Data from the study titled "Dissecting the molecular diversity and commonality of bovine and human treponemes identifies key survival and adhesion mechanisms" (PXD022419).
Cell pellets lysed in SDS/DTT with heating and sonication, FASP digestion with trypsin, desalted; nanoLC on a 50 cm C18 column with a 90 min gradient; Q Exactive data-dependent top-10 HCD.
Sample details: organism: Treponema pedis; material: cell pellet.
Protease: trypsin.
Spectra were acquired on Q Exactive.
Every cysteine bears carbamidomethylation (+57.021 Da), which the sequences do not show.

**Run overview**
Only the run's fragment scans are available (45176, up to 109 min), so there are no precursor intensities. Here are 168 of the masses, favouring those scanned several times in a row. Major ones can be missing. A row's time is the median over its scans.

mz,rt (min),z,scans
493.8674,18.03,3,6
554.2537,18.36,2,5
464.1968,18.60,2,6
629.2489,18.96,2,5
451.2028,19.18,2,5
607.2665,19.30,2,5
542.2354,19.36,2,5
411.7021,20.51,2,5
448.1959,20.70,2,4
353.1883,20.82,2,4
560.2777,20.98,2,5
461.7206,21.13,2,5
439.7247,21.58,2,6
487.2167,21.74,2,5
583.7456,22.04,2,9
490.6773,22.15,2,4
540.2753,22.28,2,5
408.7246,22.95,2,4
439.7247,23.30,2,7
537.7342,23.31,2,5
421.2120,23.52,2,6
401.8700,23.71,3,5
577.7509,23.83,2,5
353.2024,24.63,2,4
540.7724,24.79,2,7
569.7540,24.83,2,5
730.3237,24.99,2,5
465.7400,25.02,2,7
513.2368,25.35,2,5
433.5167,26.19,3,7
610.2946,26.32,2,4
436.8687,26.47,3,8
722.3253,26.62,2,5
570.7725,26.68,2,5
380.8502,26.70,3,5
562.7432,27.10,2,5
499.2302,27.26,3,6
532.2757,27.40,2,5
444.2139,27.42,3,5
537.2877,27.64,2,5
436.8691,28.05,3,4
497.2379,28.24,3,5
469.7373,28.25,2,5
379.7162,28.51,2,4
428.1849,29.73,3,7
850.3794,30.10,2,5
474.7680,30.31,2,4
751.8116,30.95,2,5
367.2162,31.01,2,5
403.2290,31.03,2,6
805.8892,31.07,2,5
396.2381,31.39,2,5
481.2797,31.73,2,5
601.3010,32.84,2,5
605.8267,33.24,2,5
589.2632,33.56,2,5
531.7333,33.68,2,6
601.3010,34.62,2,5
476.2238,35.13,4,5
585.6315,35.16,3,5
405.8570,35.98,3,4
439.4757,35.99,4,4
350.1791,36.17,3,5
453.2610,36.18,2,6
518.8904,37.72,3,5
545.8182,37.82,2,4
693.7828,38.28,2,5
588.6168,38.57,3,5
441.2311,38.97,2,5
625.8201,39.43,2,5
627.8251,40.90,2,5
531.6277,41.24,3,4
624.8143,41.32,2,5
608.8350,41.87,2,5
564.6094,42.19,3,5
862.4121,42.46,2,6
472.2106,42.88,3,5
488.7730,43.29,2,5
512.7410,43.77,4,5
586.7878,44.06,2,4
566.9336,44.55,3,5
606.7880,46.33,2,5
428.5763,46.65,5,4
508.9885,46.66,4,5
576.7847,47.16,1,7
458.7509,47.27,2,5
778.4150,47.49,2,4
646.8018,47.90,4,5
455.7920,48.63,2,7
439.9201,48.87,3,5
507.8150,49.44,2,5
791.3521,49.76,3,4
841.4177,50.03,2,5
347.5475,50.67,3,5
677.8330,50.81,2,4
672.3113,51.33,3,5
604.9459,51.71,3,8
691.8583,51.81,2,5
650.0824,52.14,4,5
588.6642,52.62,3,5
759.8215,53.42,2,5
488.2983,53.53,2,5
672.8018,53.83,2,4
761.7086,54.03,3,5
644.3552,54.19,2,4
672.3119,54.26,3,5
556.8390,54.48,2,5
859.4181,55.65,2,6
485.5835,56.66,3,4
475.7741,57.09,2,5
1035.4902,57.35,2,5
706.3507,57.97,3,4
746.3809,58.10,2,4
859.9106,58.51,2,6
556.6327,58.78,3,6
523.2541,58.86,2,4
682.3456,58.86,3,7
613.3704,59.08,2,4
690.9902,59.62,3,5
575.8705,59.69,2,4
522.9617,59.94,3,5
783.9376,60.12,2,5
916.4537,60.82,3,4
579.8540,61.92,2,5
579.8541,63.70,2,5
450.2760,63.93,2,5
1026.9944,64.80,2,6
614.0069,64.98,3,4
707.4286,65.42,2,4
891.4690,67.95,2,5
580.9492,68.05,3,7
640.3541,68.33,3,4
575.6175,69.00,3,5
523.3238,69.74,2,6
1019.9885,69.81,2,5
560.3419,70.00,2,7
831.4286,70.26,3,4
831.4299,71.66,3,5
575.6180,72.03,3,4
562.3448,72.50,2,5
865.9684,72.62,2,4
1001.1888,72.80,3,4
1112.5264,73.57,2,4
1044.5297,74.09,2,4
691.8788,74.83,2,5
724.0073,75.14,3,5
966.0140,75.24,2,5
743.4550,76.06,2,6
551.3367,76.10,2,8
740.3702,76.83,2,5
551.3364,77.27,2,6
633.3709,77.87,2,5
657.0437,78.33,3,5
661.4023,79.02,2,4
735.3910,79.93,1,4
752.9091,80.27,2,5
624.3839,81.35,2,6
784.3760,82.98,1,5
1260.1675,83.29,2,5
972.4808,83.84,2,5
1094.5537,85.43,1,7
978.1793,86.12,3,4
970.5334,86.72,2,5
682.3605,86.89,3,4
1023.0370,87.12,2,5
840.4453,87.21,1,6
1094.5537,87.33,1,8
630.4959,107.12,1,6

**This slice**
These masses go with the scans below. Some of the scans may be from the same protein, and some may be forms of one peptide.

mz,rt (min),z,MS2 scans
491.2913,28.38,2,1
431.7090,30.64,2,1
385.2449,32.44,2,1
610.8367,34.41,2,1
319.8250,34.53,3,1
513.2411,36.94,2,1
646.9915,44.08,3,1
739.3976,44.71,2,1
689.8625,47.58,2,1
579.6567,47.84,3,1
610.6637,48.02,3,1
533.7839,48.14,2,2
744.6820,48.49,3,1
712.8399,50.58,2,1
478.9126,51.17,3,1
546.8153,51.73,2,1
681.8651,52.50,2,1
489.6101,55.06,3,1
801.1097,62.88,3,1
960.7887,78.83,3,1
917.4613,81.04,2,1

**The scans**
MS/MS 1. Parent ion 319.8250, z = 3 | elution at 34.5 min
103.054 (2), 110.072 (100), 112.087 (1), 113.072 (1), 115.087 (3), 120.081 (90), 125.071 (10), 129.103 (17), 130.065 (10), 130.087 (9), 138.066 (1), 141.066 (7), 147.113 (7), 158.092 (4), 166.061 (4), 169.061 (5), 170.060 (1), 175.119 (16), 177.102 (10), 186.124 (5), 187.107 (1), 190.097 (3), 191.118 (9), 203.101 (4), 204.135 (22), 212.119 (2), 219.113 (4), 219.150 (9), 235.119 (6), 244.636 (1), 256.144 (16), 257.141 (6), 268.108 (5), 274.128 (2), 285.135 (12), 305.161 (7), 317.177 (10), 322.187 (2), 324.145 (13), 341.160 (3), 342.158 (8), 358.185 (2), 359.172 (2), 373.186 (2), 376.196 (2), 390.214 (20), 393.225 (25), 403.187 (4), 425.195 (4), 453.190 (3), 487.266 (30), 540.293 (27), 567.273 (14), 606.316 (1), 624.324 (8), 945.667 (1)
Possible sequences:
1) EGFHPWGK 0.95
Interpreted peaks: 147.113 (y1) | 204.135 (y2) | 390.214 (y3) | 487.266 (y4) | 624.324 (y5) | 129.103 (y1-H2O) | 130.087 (y1-NH3) | 186.124 (y2-H2O) | 187.107 (y2-NH3) | 373.186 (y3-NH3) | 169.061 (b2-H2O) | 453.190 (b4-H2O) | 235.119 (internal-HP) | 257.141 (internal-FH-CO) | 285.135 (internal-FH) | 341.160 (internal-PWG) | 342.158 (internal-GFH) | 110.072 (immonium H) | 120.081 (immonium F)

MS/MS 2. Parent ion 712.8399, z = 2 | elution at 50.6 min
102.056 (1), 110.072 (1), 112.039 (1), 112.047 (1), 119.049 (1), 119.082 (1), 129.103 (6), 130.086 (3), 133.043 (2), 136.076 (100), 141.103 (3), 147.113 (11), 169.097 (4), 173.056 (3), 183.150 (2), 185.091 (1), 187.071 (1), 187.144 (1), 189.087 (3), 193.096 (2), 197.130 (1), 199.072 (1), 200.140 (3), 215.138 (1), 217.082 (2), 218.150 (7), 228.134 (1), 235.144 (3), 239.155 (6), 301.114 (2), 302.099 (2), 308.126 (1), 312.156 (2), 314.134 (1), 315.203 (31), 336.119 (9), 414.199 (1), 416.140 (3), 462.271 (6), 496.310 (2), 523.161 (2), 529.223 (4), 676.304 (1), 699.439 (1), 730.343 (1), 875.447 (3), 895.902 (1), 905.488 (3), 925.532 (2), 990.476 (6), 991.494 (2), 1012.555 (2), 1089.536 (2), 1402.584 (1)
Possible sequences:
1) DGYVDGENLFPAK 0.99
Interpreted peaks: 147.113 (y1) | 218.150 (y2) | 315.203 (y3) | 462.271 (y4) | 875.447 (y8) | 990.476 (y9) | 173.056 (b2) | 336.119 (b3) | 129.103 (y1-H2O) | 130.086 (y1-NH3) | 200.140 (y2-H2O) | 308.126 (a3) | 141.103 (internal-PA-CO) | 169.097 (internal-PA) | 187.071 (internal-GE) | 228.134 (internal-NL) | 301.114 (internal-GEN) | 302.099 (internal-DGE) | 414.199 (internal-GENL) | 416.140 (internal-DGEN) | 102.056 (immonium E) | 136.076 (immonium Y)

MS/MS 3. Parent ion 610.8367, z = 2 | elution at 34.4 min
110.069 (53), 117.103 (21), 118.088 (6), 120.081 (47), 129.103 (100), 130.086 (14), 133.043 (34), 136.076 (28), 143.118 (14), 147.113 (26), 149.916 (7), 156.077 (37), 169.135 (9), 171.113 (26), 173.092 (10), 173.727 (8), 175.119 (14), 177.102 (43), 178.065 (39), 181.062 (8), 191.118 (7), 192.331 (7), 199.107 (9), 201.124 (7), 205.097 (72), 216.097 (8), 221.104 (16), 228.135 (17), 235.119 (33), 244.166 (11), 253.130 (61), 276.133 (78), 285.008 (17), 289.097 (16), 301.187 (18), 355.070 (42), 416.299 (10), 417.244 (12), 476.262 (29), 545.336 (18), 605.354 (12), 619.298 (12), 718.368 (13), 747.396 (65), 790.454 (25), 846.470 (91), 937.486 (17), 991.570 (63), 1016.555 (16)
Possible sequences:
1) GFAVVSDEIRK 0.99
Interpreted peaks: 147.113 (y1) | 416.299 (y3) | 545.336 (y4) | 747.396 (y6) | 846.470 (y7) | 1016.555 (y9) | 205.097 (b2) | 276.133 (b3) | 129.103 (y1-H2O) | 130.086 (y1-NH3) | 177.102 (a2) | 120.081 (immonium F)

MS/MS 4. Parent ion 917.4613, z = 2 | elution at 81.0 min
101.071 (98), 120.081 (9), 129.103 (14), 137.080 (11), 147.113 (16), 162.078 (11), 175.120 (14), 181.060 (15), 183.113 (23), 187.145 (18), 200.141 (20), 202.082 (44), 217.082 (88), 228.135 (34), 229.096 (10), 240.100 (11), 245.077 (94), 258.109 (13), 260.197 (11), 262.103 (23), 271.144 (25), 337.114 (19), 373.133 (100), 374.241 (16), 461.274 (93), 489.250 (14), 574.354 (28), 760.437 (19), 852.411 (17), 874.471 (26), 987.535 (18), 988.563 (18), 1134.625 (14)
Possible sequences:
1) DEQVNNFLNWISNLK 0.99
Interpreted peaks: 147.113 (y1) | 260.197 (y2) | 374.241 (y3) | 461.274 (y4) | 574.354 (y5) | 760.437 (y6) | 874.471 (y7) | 1134.625 (y9) | 245.077 (b2) | 373.133 (b3) | 129.103 (y1-H2O) | 217.082 (a2) | 200.141 (internal-QV-CO) | 202.082 (internal-SN) | 228.135 (internal-QV) | 240.100 (internal-EQ-H2O) | 258.109 (internal-EQ) | 101.071 (immonium Q) | 120.081 (immonium F)

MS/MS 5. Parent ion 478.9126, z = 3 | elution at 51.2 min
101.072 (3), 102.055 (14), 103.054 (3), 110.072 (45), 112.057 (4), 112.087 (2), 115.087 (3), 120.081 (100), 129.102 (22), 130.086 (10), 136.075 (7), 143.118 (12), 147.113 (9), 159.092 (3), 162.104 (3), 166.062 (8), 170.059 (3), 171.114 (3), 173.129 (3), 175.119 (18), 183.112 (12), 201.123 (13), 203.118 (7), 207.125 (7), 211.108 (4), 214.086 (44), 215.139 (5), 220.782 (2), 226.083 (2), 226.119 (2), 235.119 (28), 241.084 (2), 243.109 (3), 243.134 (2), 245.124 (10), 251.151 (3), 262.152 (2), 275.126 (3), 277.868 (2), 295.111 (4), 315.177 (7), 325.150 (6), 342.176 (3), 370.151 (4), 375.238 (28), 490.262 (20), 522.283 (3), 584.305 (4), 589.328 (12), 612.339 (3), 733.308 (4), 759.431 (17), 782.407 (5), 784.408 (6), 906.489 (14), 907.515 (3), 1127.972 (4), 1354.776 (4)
Possible sequences:
1) FM[Oxidation]PHFGIVDISR 0.99
Interpreted peaks: 175.119 (y1) | 262.152 (y2) | 375.238 (y3) | 490.262 (y4) | 589.328 (y5) | 759.431 (y7) | 906.489 (y8) | 522.283 (y9++) | 295.111 (b2) | 733.308 (b6) | 245.124 (y2-NH3) | 143.118 (internal-GI-CO) | 171.114 (internal-GI) | 173.129 (internal-IS-CO) | 183.112 (internal-IS-H2O) | 201.123 (internal-IS) | 207.125 (internal-PH-CO) | 235.119 (internal-PH) | 110.072 (immonium H) | 112.087 (immonium R-NH3) | 120.081 (immonium F)

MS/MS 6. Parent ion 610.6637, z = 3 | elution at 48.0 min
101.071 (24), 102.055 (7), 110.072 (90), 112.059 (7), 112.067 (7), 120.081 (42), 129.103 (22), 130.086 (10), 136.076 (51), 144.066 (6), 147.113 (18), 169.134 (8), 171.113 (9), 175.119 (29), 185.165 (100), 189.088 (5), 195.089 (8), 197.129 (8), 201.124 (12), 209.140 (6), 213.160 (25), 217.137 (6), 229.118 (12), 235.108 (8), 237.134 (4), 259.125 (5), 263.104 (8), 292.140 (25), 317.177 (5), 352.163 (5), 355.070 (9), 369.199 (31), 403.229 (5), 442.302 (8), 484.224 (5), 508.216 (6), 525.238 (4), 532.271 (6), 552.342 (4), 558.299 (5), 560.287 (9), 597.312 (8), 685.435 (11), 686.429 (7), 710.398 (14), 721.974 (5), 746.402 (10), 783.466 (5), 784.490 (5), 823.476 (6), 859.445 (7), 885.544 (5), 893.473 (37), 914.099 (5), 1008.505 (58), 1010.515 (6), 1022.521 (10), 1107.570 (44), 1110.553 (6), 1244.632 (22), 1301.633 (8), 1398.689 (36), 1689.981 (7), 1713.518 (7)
Possible sequences:
1) KGAVQTMQYLIIDHGR 0.90
Interpreted peaks: 175.119 (y1) | 369.199 (y3) | 484.224 (y4) | 597.312 (y5) | 710.398 (y6) | 823.476 (y7) | 120.081 (b3-H2O++) | 101.071 (immonium Q) | 110.072 (immonium H) | 136.076 (immonium Y)

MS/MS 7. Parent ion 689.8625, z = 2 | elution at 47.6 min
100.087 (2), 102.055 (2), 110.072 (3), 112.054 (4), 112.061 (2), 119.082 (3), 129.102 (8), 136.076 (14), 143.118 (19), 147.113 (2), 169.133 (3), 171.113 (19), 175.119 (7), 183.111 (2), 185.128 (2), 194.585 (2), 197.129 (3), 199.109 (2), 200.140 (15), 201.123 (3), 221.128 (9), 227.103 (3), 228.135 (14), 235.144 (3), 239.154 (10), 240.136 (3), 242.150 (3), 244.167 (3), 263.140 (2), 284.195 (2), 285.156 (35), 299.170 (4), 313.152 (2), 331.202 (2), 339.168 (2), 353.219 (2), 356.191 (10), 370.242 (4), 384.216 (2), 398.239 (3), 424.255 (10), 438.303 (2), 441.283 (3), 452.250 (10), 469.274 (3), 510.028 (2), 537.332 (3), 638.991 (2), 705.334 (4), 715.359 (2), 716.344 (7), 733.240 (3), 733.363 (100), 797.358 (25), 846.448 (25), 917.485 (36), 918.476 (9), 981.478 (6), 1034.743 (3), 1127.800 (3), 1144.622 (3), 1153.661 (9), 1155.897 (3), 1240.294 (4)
Possible sequences:
1) GLNIALPSGAYM[Oxidation]R 0.99
Interpreted peaks: 175.119 (y1) | 797.358 (y7) | 981.478 (y9) | 171.113 (b2) | 285.156 (b3) | 398.239 (b4) | 469.274 (b5) | 733.363 (y7-CH4SO) | 846.448 (y8-CH4SO) | 917.485 (y9-CH4SO) | 452.250 (b5-NH3) | 143.118 (a2) | 370.242 (a4) | 441.283 (a5) | 299.170 (internal-NIA) | 313.152 (internal-PSGA) | 136.076 (immonium Y)

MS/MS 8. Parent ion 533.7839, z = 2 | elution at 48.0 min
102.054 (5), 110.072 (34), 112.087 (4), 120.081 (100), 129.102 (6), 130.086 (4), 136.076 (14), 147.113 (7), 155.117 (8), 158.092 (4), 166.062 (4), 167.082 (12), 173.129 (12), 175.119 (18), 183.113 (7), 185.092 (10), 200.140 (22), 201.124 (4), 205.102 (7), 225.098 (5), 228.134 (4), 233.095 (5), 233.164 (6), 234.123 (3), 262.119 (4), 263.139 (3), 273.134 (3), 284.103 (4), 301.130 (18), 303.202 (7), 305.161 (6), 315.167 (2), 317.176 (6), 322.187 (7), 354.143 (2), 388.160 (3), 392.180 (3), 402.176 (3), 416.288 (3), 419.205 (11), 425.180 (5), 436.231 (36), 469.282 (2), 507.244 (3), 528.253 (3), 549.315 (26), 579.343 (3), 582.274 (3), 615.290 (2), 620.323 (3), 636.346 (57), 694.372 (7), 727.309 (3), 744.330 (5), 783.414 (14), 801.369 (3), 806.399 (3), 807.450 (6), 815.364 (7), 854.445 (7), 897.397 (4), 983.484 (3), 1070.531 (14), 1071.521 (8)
Possible sequences:
1) FIWLGSESK 0.95
Interpreted peaks: 147.113 (y1) | 507.244 (y5) | 620.323 (y6) | 806.399 (y7) | 129.102 (y1-H2O) | 130.086 (y1-NH3) | 233.164 (a2) | 102.054 (immonium E) | 120.081 (immonium F)
Another precursor seems to contribute: NLYHSEAFSINFR (3+, m/z 533.27): 175.119 (y1) | 228.134 (b2) | 322.187 (y2) | 436.231 (y3) | 528.253 (b4) | 549.315 (y4) | 615.290 (b5) | 636.346 (y5) | 744.330 (b6) | 783.414 (y6) | 815.364 (b7) | 1070.531 (y9)

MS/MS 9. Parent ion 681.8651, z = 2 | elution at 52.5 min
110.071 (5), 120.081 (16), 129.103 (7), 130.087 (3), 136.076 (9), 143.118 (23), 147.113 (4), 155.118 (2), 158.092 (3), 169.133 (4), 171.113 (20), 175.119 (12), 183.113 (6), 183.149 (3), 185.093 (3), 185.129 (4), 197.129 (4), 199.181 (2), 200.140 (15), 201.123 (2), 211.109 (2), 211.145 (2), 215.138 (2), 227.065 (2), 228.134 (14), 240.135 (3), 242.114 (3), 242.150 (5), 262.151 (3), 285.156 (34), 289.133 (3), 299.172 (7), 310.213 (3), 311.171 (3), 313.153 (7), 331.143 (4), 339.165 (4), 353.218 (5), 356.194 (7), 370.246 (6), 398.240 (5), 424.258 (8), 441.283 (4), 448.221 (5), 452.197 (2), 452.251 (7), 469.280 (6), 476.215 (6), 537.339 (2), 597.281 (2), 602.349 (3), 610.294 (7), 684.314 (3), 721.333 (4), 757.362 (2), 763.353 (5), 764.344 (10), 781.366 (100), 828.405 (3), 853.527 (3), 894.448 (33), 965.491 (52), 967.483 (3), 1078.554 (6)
Against scan 7, this peptide measures about 15.99 Da lighter. The peaks in common include that scan's b2, b3, b4, b5 and y1. Shifted by that mass: scan 7's y7 to 781.366, y9 to 965.491.
Possible sequences:
1) GLNIALPSGAYMR 0.99
Interpreted peaks: 175.119 (y1) | 597.281 (y5) | 684.314 (y6) | 781.366 (y7) | 894.448 (y8) | 965.491 (y9) | 171.113 (b2) | 285.156 (b3) | 398.240 (b4) | 469.280 (b5) | 158.092 (y1-NH3) | 289.133 (y2-NH3) | 452.197 (y3-NH3) | 763.353 (y7-H2O) | 764.344 (y7-NH3) | 452.251 (b5-NH3) | 143.118 (a2) | 370.246 (a4) | 441.283 (a5) | 183.149 (internal-LP-CO) | 185.093 (internal-PS) | 185.129 (internal-IA) | 200.140 (internal-LN-CO) | 211.145 (internal-LP) | 228.134 (internal-LN) | 242.114 (internal-PSG) | 299.172 (internal-NIA) | 313.153 (internal-PSGA) | 476.215 (internal-PSGAY) | 136.076 (immonium Y)

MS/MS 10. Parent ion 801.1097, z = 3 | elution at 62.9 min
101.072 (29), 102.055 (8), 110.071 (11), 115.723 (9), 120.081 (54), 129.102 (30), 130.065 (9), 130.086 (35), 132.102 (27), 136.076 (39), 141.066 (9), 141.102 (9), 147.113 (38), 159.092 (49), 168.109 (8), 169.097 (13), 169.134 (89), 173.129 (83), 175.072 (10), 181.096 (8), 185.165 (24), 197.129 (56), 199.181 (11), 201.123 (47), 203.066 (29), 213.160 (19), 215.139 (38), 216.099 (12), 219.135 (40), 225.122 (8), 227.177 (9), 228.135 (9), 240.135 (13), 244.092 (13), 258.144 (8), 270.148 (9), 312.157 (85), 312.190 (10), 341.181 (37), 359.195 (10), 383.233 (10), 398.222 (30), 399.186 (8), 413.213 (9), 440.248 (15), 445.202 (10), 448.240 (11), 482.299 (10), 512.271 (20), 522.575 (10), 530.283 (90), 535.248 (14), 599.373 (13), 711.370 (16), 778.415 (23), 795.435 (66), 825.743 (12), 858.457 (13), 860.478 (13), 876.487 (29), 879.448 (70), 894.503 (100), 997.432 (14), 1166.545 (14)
Possible sequences: not identified

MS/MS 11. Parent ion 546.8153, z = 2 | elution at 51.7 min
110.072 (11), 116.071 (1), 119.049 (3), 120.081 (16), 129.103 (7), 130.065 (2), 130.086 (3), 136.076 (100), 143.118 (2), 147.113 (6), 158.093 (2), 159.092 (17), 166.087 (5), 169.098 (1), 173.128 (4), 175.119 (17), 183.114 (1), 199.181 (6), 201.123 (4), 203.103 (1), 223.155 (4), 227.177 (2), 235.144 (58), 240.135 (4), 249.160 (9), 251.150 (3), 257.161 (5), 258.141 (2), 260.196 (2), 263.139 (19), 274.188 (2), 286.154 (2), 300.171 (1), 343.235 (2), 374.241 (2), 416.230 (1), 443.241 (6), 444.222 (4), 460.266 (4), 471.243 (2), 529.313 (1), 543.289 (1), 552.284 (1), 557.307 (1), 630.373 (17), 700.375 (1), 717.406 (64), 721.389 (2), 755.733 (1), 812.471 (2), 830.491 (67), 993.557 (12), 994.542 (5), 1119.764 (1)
Possible sequences:
1) VYISGLWVR 0.99
Interpreted peaks: 175.119 (y1) | 274.188 (y2) | 460.266 (y3) | 630.373 (y5) | 717.406 (y6) | 830.491 (y7) | 993.557 (y8) | 263.139 (b2) | 158.093 (y1-NH3) | 257.161 (y2-NH3) | 443.241 (y3-NH3) | 700.375 (y6-NH3) | 235.144 (a2) | 173.128 (internal-IS-CO) | 183.114 (internal-IS-H2O) | 201.123 (internal-IS) | 286.154 (internal-WV) | 300.171 (internal-LW) | 444.222 (internal-SGLW) | 136.076 (immonium Y) | 159.092 (immonium W)

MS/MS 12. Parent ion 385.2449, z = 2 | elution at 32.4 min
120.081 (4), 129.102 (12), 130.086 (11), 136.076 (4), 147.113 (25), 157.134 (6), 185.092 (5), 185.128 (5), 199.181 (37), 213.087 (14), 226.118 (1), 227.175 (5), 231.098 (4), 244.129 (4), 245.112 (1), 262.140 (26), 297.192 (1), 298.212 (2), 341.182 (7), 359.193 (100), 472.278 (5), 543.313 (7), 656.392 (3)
Possible sequences:
1) IIAIPDK 0.99
Interpreted peaks: 147.113 (y1) | 262.140 (y2) | 359.193 (y3) | 472.278 (y4) | 543.313 (y5) | 656.392 (y6) | 227.175 (b2) | 298.212 (b3) | 129.102 (y1-H2O) | 130.086 (y1-NH3) | 244.129 (y2-H2O) | 245.112 (y2-NH3) | 341.182 (y3-H2O) | 199.181 (a2) | 157.134 (internal-IA-CO) | 185.092 (internal-PD-CO) | 185.128 (internal-IA) | 213.087 (internal-PD)

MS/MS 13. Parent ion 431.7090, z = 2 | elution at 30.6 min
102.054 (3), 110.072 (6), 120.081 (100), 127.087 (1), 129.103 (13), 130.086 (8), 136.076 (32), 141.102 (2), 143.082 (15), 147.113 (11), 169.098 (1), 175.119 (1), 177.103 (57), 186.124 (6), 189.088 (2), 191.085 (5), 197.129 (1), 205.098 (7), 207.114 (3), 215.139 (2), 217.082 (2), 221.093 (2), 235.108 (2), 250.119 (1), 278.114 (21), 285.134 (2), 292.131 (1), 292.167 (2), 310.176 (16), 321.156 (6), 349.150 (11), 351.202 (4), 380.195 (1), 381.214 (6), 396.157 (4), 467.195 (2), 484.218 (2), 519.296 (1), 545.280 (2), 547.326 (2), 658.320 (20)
Possible sequences:
1) GFGGYAYK 0.95
Interpreted peaks: 147.113 (y1) | 310.176 (y2) | 381.214 (y3) | 658.320 (y6) | 205.098 (b2) | 129.103 (y1-H2O) | 130.086 (y1-NH3) | 292.167 (y2-H2O) | 177.103 (a2) | 207.114 (internal-YA-CO) | 221.093 (internal-GY) | 235.108 (internal-YA) | 278.114 (internal-GGY) | 292.131 (internal-GYA) | 349.150 (internal-GGYA) | 120.081 (immonium F) | 136.076 (immonium Y)

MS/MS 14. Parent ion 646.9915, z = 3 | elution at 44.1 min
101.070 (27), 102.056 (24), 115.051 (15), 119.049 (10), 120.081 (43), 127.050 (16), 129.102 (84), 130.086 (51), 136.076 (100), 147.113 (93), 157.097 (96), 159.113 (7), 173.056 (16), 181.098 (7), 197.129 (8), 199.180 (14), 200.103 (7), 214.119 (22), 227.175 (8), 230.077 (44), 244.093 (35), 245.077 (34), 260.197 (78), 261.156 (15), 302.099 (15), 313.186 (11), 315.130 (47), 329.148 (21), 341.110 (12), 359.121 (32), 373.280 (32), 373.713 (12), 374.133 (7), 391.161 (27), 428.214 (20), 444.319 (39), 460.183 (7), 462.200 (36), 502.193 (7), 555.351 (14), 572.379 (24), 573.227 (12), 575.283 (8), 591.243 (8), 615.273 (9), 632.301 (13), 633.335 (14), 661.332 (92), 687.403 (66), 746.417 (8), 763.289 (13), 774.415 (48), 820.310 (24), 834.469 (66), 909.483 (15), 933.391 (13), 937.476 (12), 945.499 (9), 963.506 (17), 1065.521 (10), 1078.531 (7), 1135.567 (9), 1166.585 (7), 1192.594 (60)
Possible sequences:
1) VFREEIYQEIQNENK 0.99
Interpreted peaks: 147.113 (y1) | 261.156 (y2) | 632.301 (y5) | 661.332 (b5) | 774.415 (b6) | 937.476 (b7) | 129.102 (y1-H2O) | 130.086 (y1-NH3) | 615.273 (y5-NH3) | 633.335 (a5) | 746.417 (a6) | 909.483 (a7) | 101.070 (immonium Q) | 102.056 (immonium E) | 120.081 (immonium F) | 136.076 (immonium Y)
Another precursor seems to contribute: VGGDEFDQAIIK (2+, m/z 646.33): 157.097 (b2) | 214.119 (b3) | 260.197 (y2) | 329.148 (b4) | 373.280 (y3) | 444.319 (y4) | 572.379 (y5) | 687.403 (y6) | 834.469 (y7) | 1135.567 (y10) | 1192.594 (y11)

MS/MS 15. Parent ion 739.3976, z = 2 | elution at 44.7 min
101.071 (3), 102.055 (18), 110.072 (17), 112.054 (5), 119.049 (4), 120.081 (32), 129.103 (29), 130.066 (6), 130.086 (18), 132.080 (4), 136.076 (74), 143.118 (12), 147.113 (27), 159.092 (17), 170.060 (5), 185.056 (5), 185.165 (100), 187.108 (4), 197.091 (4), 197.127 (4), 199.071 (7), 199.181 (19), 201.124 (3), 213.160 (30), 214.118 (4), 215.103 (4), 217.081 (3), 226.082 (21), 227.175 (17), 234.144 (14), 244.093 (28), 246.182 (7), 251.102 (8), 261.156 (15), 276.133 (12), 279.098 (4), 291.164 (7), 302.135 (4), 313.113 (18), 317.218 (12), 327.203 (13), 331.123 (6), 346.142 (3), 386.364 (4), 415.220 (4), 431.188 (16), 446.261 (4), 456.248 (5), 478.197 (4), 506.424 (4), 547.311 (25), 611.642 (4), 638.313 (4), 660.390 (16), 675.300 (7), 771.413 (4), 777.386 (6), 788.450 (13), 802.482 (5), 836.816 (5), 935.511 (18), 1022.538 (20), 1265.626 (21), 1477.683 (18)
Possible sequences:
1) IVNESFQLTEAVK 0.99
Interpreted peaks: 147.113 (y1) | 246.182 (y2) | 317.218 (y3) | 446.261 (y4) | 547.311 (y5) | 660.390 (y6) | 788.450 (y7) | 935.511 (y8) | 1022.538 (y9) | 1265.626 (y11) | 213.160 (b2) | 327.203 (b3) | 456.248 (b4) | 129.103 (y1-H2O) | 130.086 (y1-NH3) | 771.413 (y7-NH3) | 185.165 (a2) | 199.071 (internal-ES-H2O) | 214.118 (internal-VN) | 217.081 (internal-ES) | 226.082 (internal-NE-H2O) | 244.093 (internal-NE) | 276.133 (internal-FQ) | 302.135 (internal-TEA) | 313.113 (internal-NES-H2O) | 331.123 (internal-NES) | 415.220 (internal-LTEA) | 478.197 (internal-NESF) | 101.071 (immonium Q) | 102.055 (immonium E) | 120.081 (immonium F)

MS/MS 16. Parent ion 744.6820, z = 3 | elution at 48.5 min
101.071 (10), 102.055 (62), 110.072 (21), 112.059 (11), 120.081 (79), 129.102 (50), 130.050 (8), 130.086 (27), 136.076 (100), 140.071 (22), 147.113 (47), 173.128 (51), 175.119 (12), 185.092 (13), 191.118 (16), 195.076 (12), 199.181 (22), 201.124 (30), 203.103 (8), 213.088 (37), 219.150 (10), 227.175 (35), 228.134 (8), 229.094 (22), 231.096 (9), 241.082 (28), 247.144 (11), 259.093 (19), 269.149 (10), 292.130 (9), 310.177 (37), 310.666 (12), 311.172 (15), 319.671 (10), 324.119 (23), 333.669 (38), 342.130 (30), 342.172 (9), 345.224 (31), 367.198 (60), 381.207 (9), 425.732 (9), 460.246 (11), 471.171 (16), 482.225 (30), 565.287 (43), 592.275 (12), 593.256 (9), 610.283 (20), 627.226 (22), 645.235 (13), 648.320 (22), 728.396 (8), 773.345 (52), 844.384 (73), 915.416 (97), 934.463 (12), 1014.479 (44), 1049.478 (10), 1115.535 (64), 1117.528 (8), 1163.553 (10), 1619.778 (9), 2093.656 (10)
Possible sequences:
1) ETEESSINNITVAAYQDGYK 0.99
Interpreted peaks: 147.113 (y1) | 310.177 (y2) | 367.198 (y3) | 482.225 (y4) | 610.283 (y5) | 773.345 (y6) | 844.384 (y7) | 915.416 (y8) | 1014.479 (y9) | 1115.535 (y10) | 231.096 (b2) | 129.102 (y1-H2O) | 130.086 (y1-NH3) | 592.275 (y5-H2O) | 593.256 (y5-NH3) | 213.088 (b2-H2O) | 342.130 (b3-H2O) | 471.171 (b4-H2O) | 645.235 (b6-H2O) | 102.055 (a1) | 203.103 (a2) | 173.128 (internal-SI-CO) | 201.124 (internal-SI) | 228.134 (internal-IN) | 229.094 (internal-NN) | 241.082 (internal-EE-H2O) | 259.093 (internal-EE) | 292.130 (internal-YQ) | 101.071 (immonium Q) | 136.076 (immonium Y)

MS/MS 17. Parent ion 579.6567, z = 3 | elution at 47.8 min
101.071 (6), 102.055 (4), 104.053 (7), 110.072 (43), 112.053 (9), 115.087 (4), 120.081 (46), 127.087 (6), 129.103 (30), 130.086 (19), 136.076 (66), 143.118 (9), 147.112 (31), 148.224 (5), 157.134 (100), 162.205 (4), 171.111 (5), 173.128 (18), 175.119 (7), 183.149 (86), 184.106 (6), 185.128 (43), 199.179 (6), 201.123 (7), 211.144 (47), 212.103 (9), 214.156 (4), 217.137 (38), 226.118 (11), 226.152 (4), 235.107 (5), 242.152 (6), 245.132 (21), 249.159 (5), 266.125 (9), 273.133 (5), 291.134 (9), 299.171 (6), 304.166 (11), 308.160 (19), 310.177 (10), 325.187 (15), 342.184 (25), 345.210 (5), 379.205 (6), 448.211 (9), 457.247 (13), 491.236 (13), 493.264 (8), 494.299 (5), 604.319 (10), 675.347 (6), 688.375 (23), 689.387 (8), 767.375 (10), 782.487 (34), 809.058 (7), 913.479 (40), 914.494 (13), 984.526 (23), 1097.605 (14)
Possible sequences:
1) ALNPIMIAPQHGAIYK 0.99
Interpreted peaks: 147.112 (y1) | 310.177 (y2) | 494.299 (y4) | 688.375 (y6) | 913.479 (y8) | 457.247 (y8++) | 984.526 (y9) | 1097.605 (y10) | 185.128 (b2) | 299.171 (b3) | 129.103 (y1-H2O) | 130.086 (y1-NH3) | 157.134 (a2) | 183.149 (internal-PI-CO) | 184.106 (internal-NP-CO) | 211.144 (internal-PI) | 212.103 (internal-NP) | 217.137 (internal-IM-CO) | 226.118 (internal-PQ) | 242.152 (internal-GAI) | 245.132 (internal-IM) | 266.125 (internal-QH) | 325.187 (internal-LNP) | 342.184 (internal-PIM) | 491.236 (internal-PQHGA) | 604.319 (internal-PQHGAI) | 101.071 (immonium Q) | 104.053 (immonium M) | 110.072 (immonium H) | 136.076 (immonium Y)

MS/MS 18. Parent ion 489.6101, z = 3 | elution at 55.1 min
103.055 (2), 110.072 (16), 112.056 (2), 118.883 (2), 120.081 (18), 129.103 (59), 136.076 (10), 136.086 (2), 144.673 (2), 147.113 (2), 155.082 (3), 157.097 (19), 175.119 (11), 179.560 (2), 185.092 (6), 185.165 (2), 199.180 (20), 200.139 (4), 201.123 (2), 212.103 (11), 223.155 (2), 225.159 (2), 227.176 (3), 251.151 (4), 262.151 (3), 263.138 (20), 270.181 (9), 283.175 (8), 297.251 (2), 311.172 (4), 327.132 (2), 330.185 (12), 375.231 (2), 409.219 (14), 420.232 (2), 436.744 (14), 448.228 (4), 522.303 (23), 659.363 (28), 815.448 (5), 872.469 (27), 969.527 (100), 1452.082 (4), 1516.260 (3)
Possible sequences:
1) GVLLDPGGVHLFSR 0.99
Interpreted peaks: 175.119 (y1) | 262.151 (y2) | 409.219 (y3) | 522.303 (y4) | 659.363 (y5) | 330.185 (y5++) | 815.448 (y7) | 872.469 (y8) | 436.744 (y8++) | 969.527 (y9) | 157.097 (b2) | 270.181 (b3) | 129.103 (a2) | 155.082 (internal-PG) | 199.180 (internal-LL-CO) | 212.103 (internal-PGG) | 223.155 (internal-HL-CO) | 227.176 (internal-LL) | 251.151 (internal-HL) | 311.172 (internal-PGGV) | 327.132 (internal-DPGG) | 448.228 (internal-PGGVH) | 110.072 (immonium H) | 120.081 (immonium F)

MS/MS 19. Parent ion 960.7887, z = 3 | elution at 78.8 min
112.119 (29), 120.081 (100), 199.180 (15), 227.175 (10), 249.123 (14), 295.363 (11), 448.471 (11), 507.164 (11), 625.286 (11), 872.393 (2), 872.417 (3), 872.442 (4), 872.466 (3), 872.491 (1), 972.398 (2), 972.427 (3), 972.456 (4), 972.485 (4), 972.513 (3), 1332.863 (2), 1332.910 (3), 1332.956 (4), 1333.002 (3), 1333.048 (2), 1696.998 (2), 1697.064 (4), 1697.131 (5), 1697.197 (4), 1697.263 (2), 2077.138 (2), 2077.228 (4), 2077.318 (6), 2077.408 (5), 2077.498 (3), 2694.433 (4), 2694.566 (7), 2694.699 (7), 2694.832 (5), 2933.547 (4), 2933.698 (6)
Possible sequences:
1) ILFTGDIGAAVFEDDNETTFVEDFSK 0.55
Interpreted peaks: 625.286 (y5) | 972.456 (y8) | 227.175 (b2) | 199.180 (a2) | 249.123 (internal-FT) | 120.081 (immonium F)

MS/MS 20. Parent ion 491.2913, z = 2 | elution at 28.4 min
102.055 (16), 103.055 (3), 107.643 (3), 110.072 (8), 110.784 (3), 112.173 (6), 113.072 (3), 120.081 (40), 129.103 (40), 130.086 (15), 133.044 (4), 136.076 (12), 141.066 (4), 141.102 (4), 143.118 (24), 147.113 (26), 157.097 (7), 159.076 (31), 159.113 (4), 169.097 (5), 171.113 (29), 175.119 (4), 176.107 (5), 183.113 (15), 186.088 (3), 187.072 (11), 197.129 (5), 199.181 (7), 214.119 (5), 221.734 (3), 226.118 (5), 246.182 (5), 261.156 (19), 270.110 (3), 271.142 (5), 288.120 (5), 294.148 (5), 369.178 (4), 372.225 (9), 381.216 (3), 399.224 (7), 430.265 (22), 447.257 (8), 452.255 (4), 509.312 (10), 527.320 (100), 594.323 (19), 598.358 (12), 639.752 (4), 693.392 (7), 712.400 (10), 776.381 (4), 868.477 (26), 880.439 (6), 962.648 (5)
Possible sequences:
1) IGVNAPPSVK 0.99
Interpreted peaks: 147.113 (y1) | 246.182 (y2) | 430.265 (y4) | 527.320 (y5) | 598.358 (y6) | 712.400 (y7) | 171.113 (b2) | 129.103 (y1-H2O) | 130.086 (y1-NH3) | 509.312 (y5-H2O) | 143.118 (a2) | 141.102 (internal-AP-CO) | 157.097 (internal-GV) | 169.097 (internal-AP) | 186.088 (internal-NA) | 214.119 (internal-VN) | 271.142 (internal-GVN) | 381.216 (internal-PPSV)
Another precursor seems to contribute: TGEVFNSVK (2+, m/z 490.76): 159.076 (b2) | 288.120 (b3) | 447.257 (y4) | 594.323 (y5) | 693.392 (y6)

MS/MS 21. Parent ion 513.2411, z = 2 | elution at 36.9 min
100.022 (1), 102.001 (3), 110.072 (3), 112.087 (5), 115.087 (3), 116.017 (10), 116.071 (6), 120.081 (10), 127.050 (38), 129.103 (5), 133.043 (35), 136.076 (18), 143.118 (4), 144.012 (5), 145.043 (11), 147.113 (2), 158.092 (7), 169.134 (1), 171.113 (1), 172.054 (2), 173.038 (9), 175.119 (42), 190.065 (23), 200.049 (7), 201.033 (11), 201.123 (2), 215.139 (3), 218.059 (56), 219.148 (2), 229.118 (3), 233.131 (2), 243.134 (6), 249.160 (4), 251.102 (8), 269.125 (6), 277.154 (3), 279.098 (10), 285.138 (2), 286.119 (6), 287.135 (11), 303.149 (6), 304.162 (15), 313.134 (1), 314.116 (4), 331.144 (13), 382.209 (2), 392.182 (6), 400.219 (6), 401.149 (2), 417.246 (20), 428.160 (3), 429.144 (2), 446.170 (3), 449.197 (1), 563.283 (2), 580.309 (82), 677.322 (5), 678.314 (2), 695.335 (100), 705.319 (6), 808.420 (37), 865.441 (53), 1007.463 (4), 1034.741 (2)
Possible sequences:
1) CGIDYLER 0.99
Interpreted peaks: 175.119 (y1) | 304.162 (y2) | 417.246 (y3) | 580.309 (y4) | 695.335 (y5) | 808.420 (y6) | 865.441 (y7) | 218.059 (b2) | 331.144 (b3) | 446.170 (b4) | 158.092 (y1-NH3) | 287.135 (y2-NH3) | 400.219 (y3-NH3) | 563.283 (y4-NH3) | 677.322 (y5-H2O) | 678.314 (y5-NH3) | 200.049 (b2-H2O) | 313.134 (b3-H2O) | 428.160 (b4-H2O) | 133.043 (a1) | 190.065 (a2) | 303.149 (a3) | 143.118 (internal-GI-CO) | 171.113 (internal-GI) | 201.123 (internal-ID-CO) | 215.139 (internal-LE-CO) | 229.118 (internal-ID) | 243.134 (internal-LE) | 249.160 (internal-YL-CO) | 251.102 (internal-DY-CO) | 277.154 (internal-YL) | 279.098 (internal-DY) | 392.182 (internal-IDY) | 112.087 (immonium R-NH3) | 136.076 (immonium Y)

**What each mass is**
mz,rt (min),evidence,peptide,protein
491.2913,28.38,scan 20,IGVNAPPSVK,csrA
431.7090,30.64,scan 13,GFGGYAYK,Lipoprotein (S5ZSP2)
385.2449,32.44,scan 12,IIAIPDK,Metallo-beta-lactamase (S5ZXD2)
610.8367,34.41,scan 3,GFAVVSDEIRK,Methyl-accepting chemotaxis protein (S5ZUQ2)
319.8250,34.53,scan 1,EGFHPWGK,Lipoprotein (S5ZSP2)
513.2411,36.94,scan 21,CGIDYLER,Metallo-beta-lactamase (S5ZXD2)
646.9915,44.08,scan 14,VFREEIYQEIQNENK,csrA
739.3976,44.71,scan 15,IVNESFQLTEAVK,Methyl-accepting chemotaxis protein (S5ZUQ2)
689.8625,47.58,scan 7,GLNIALPSGAYM[Oxidation]R,Metallo-beta-lactamase (S5ZXD2)
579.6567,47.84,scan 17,ALNPIMIAPQHGAIYK,Metallo-beta-lactamase (S5ZXD2)
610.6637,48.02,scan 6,KGAVQTMQYLIIDHGR,Metallo-beta-lactamase (S5ZXD2)
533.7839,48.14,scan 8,FIWLGSESK,Metallo-beta-lactamase (S5ZXD2)
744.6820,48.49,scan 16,ETEESSINNITVAAYQDGYK,Lipoprotein (S5ZSP2)
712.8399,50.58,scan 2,DGYVDGENLFPAK,Lipoprotein (S5ZSP2)
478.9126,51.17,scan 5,FM[Oxidation]PHFGIVDISR,Metallo-beta-lactamase (S5ZXD2)
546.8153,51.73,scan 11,VYISGLWVR,Metallo-beta-lactamase (S5ZXD2)
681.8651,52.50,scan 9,GLNIALPSGAYMR,Metallo-beta-lactamase (S5ZXD2)
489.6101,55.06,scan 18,GVLLDPGGVHLFSR,Metallo-beta-lactamase (S5ZXD2)
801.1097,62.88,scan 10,no label,-
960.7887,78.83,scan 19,ILFTGDIGAAVFEDDNETTFVEDFSK (uncertain),"Metallo-beta-lactamase (S5ZXD2), if the peptide is right"
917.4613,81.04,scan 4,DEQVNNFLNWISNLK,Metallo-beta-lactamase (S5ZXD2)

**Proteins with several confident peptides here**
- Scans 1, 2, 13 and 16: 4 peptides of Lipoprotein (TPE_0614, S5ZSP2, Treponema pedis). These scans cover residues 303-330, 357-364 and 382-394 of its 434 residues.
- Scans 3 and 15: 2 peptides of Methyl-accepting chemotaxis protein (TPE_1430, S5ZUQ2, Treponema pedis). These scans cover residues 572-582 and 618-630 of its 738 residues.
- Scans 4, 5, 6, 7, 8, 9, 11, 12, 17, 18 and 21: 10 peptides of Metallo-beta-lactamase (TPE_2658, S5ZXD2, Treponema pedis). These scans cover residues 20-28, 31-60, 101-141 and 216-254 of its 256 residues. Scan 19 may belong here too.
- Scans 14 and 20: 2 peptides of Translational regulator CsrA (csrA, S5ZPZ3, Treponema pedis). These scans cover residues 32-56 of its 76 residues.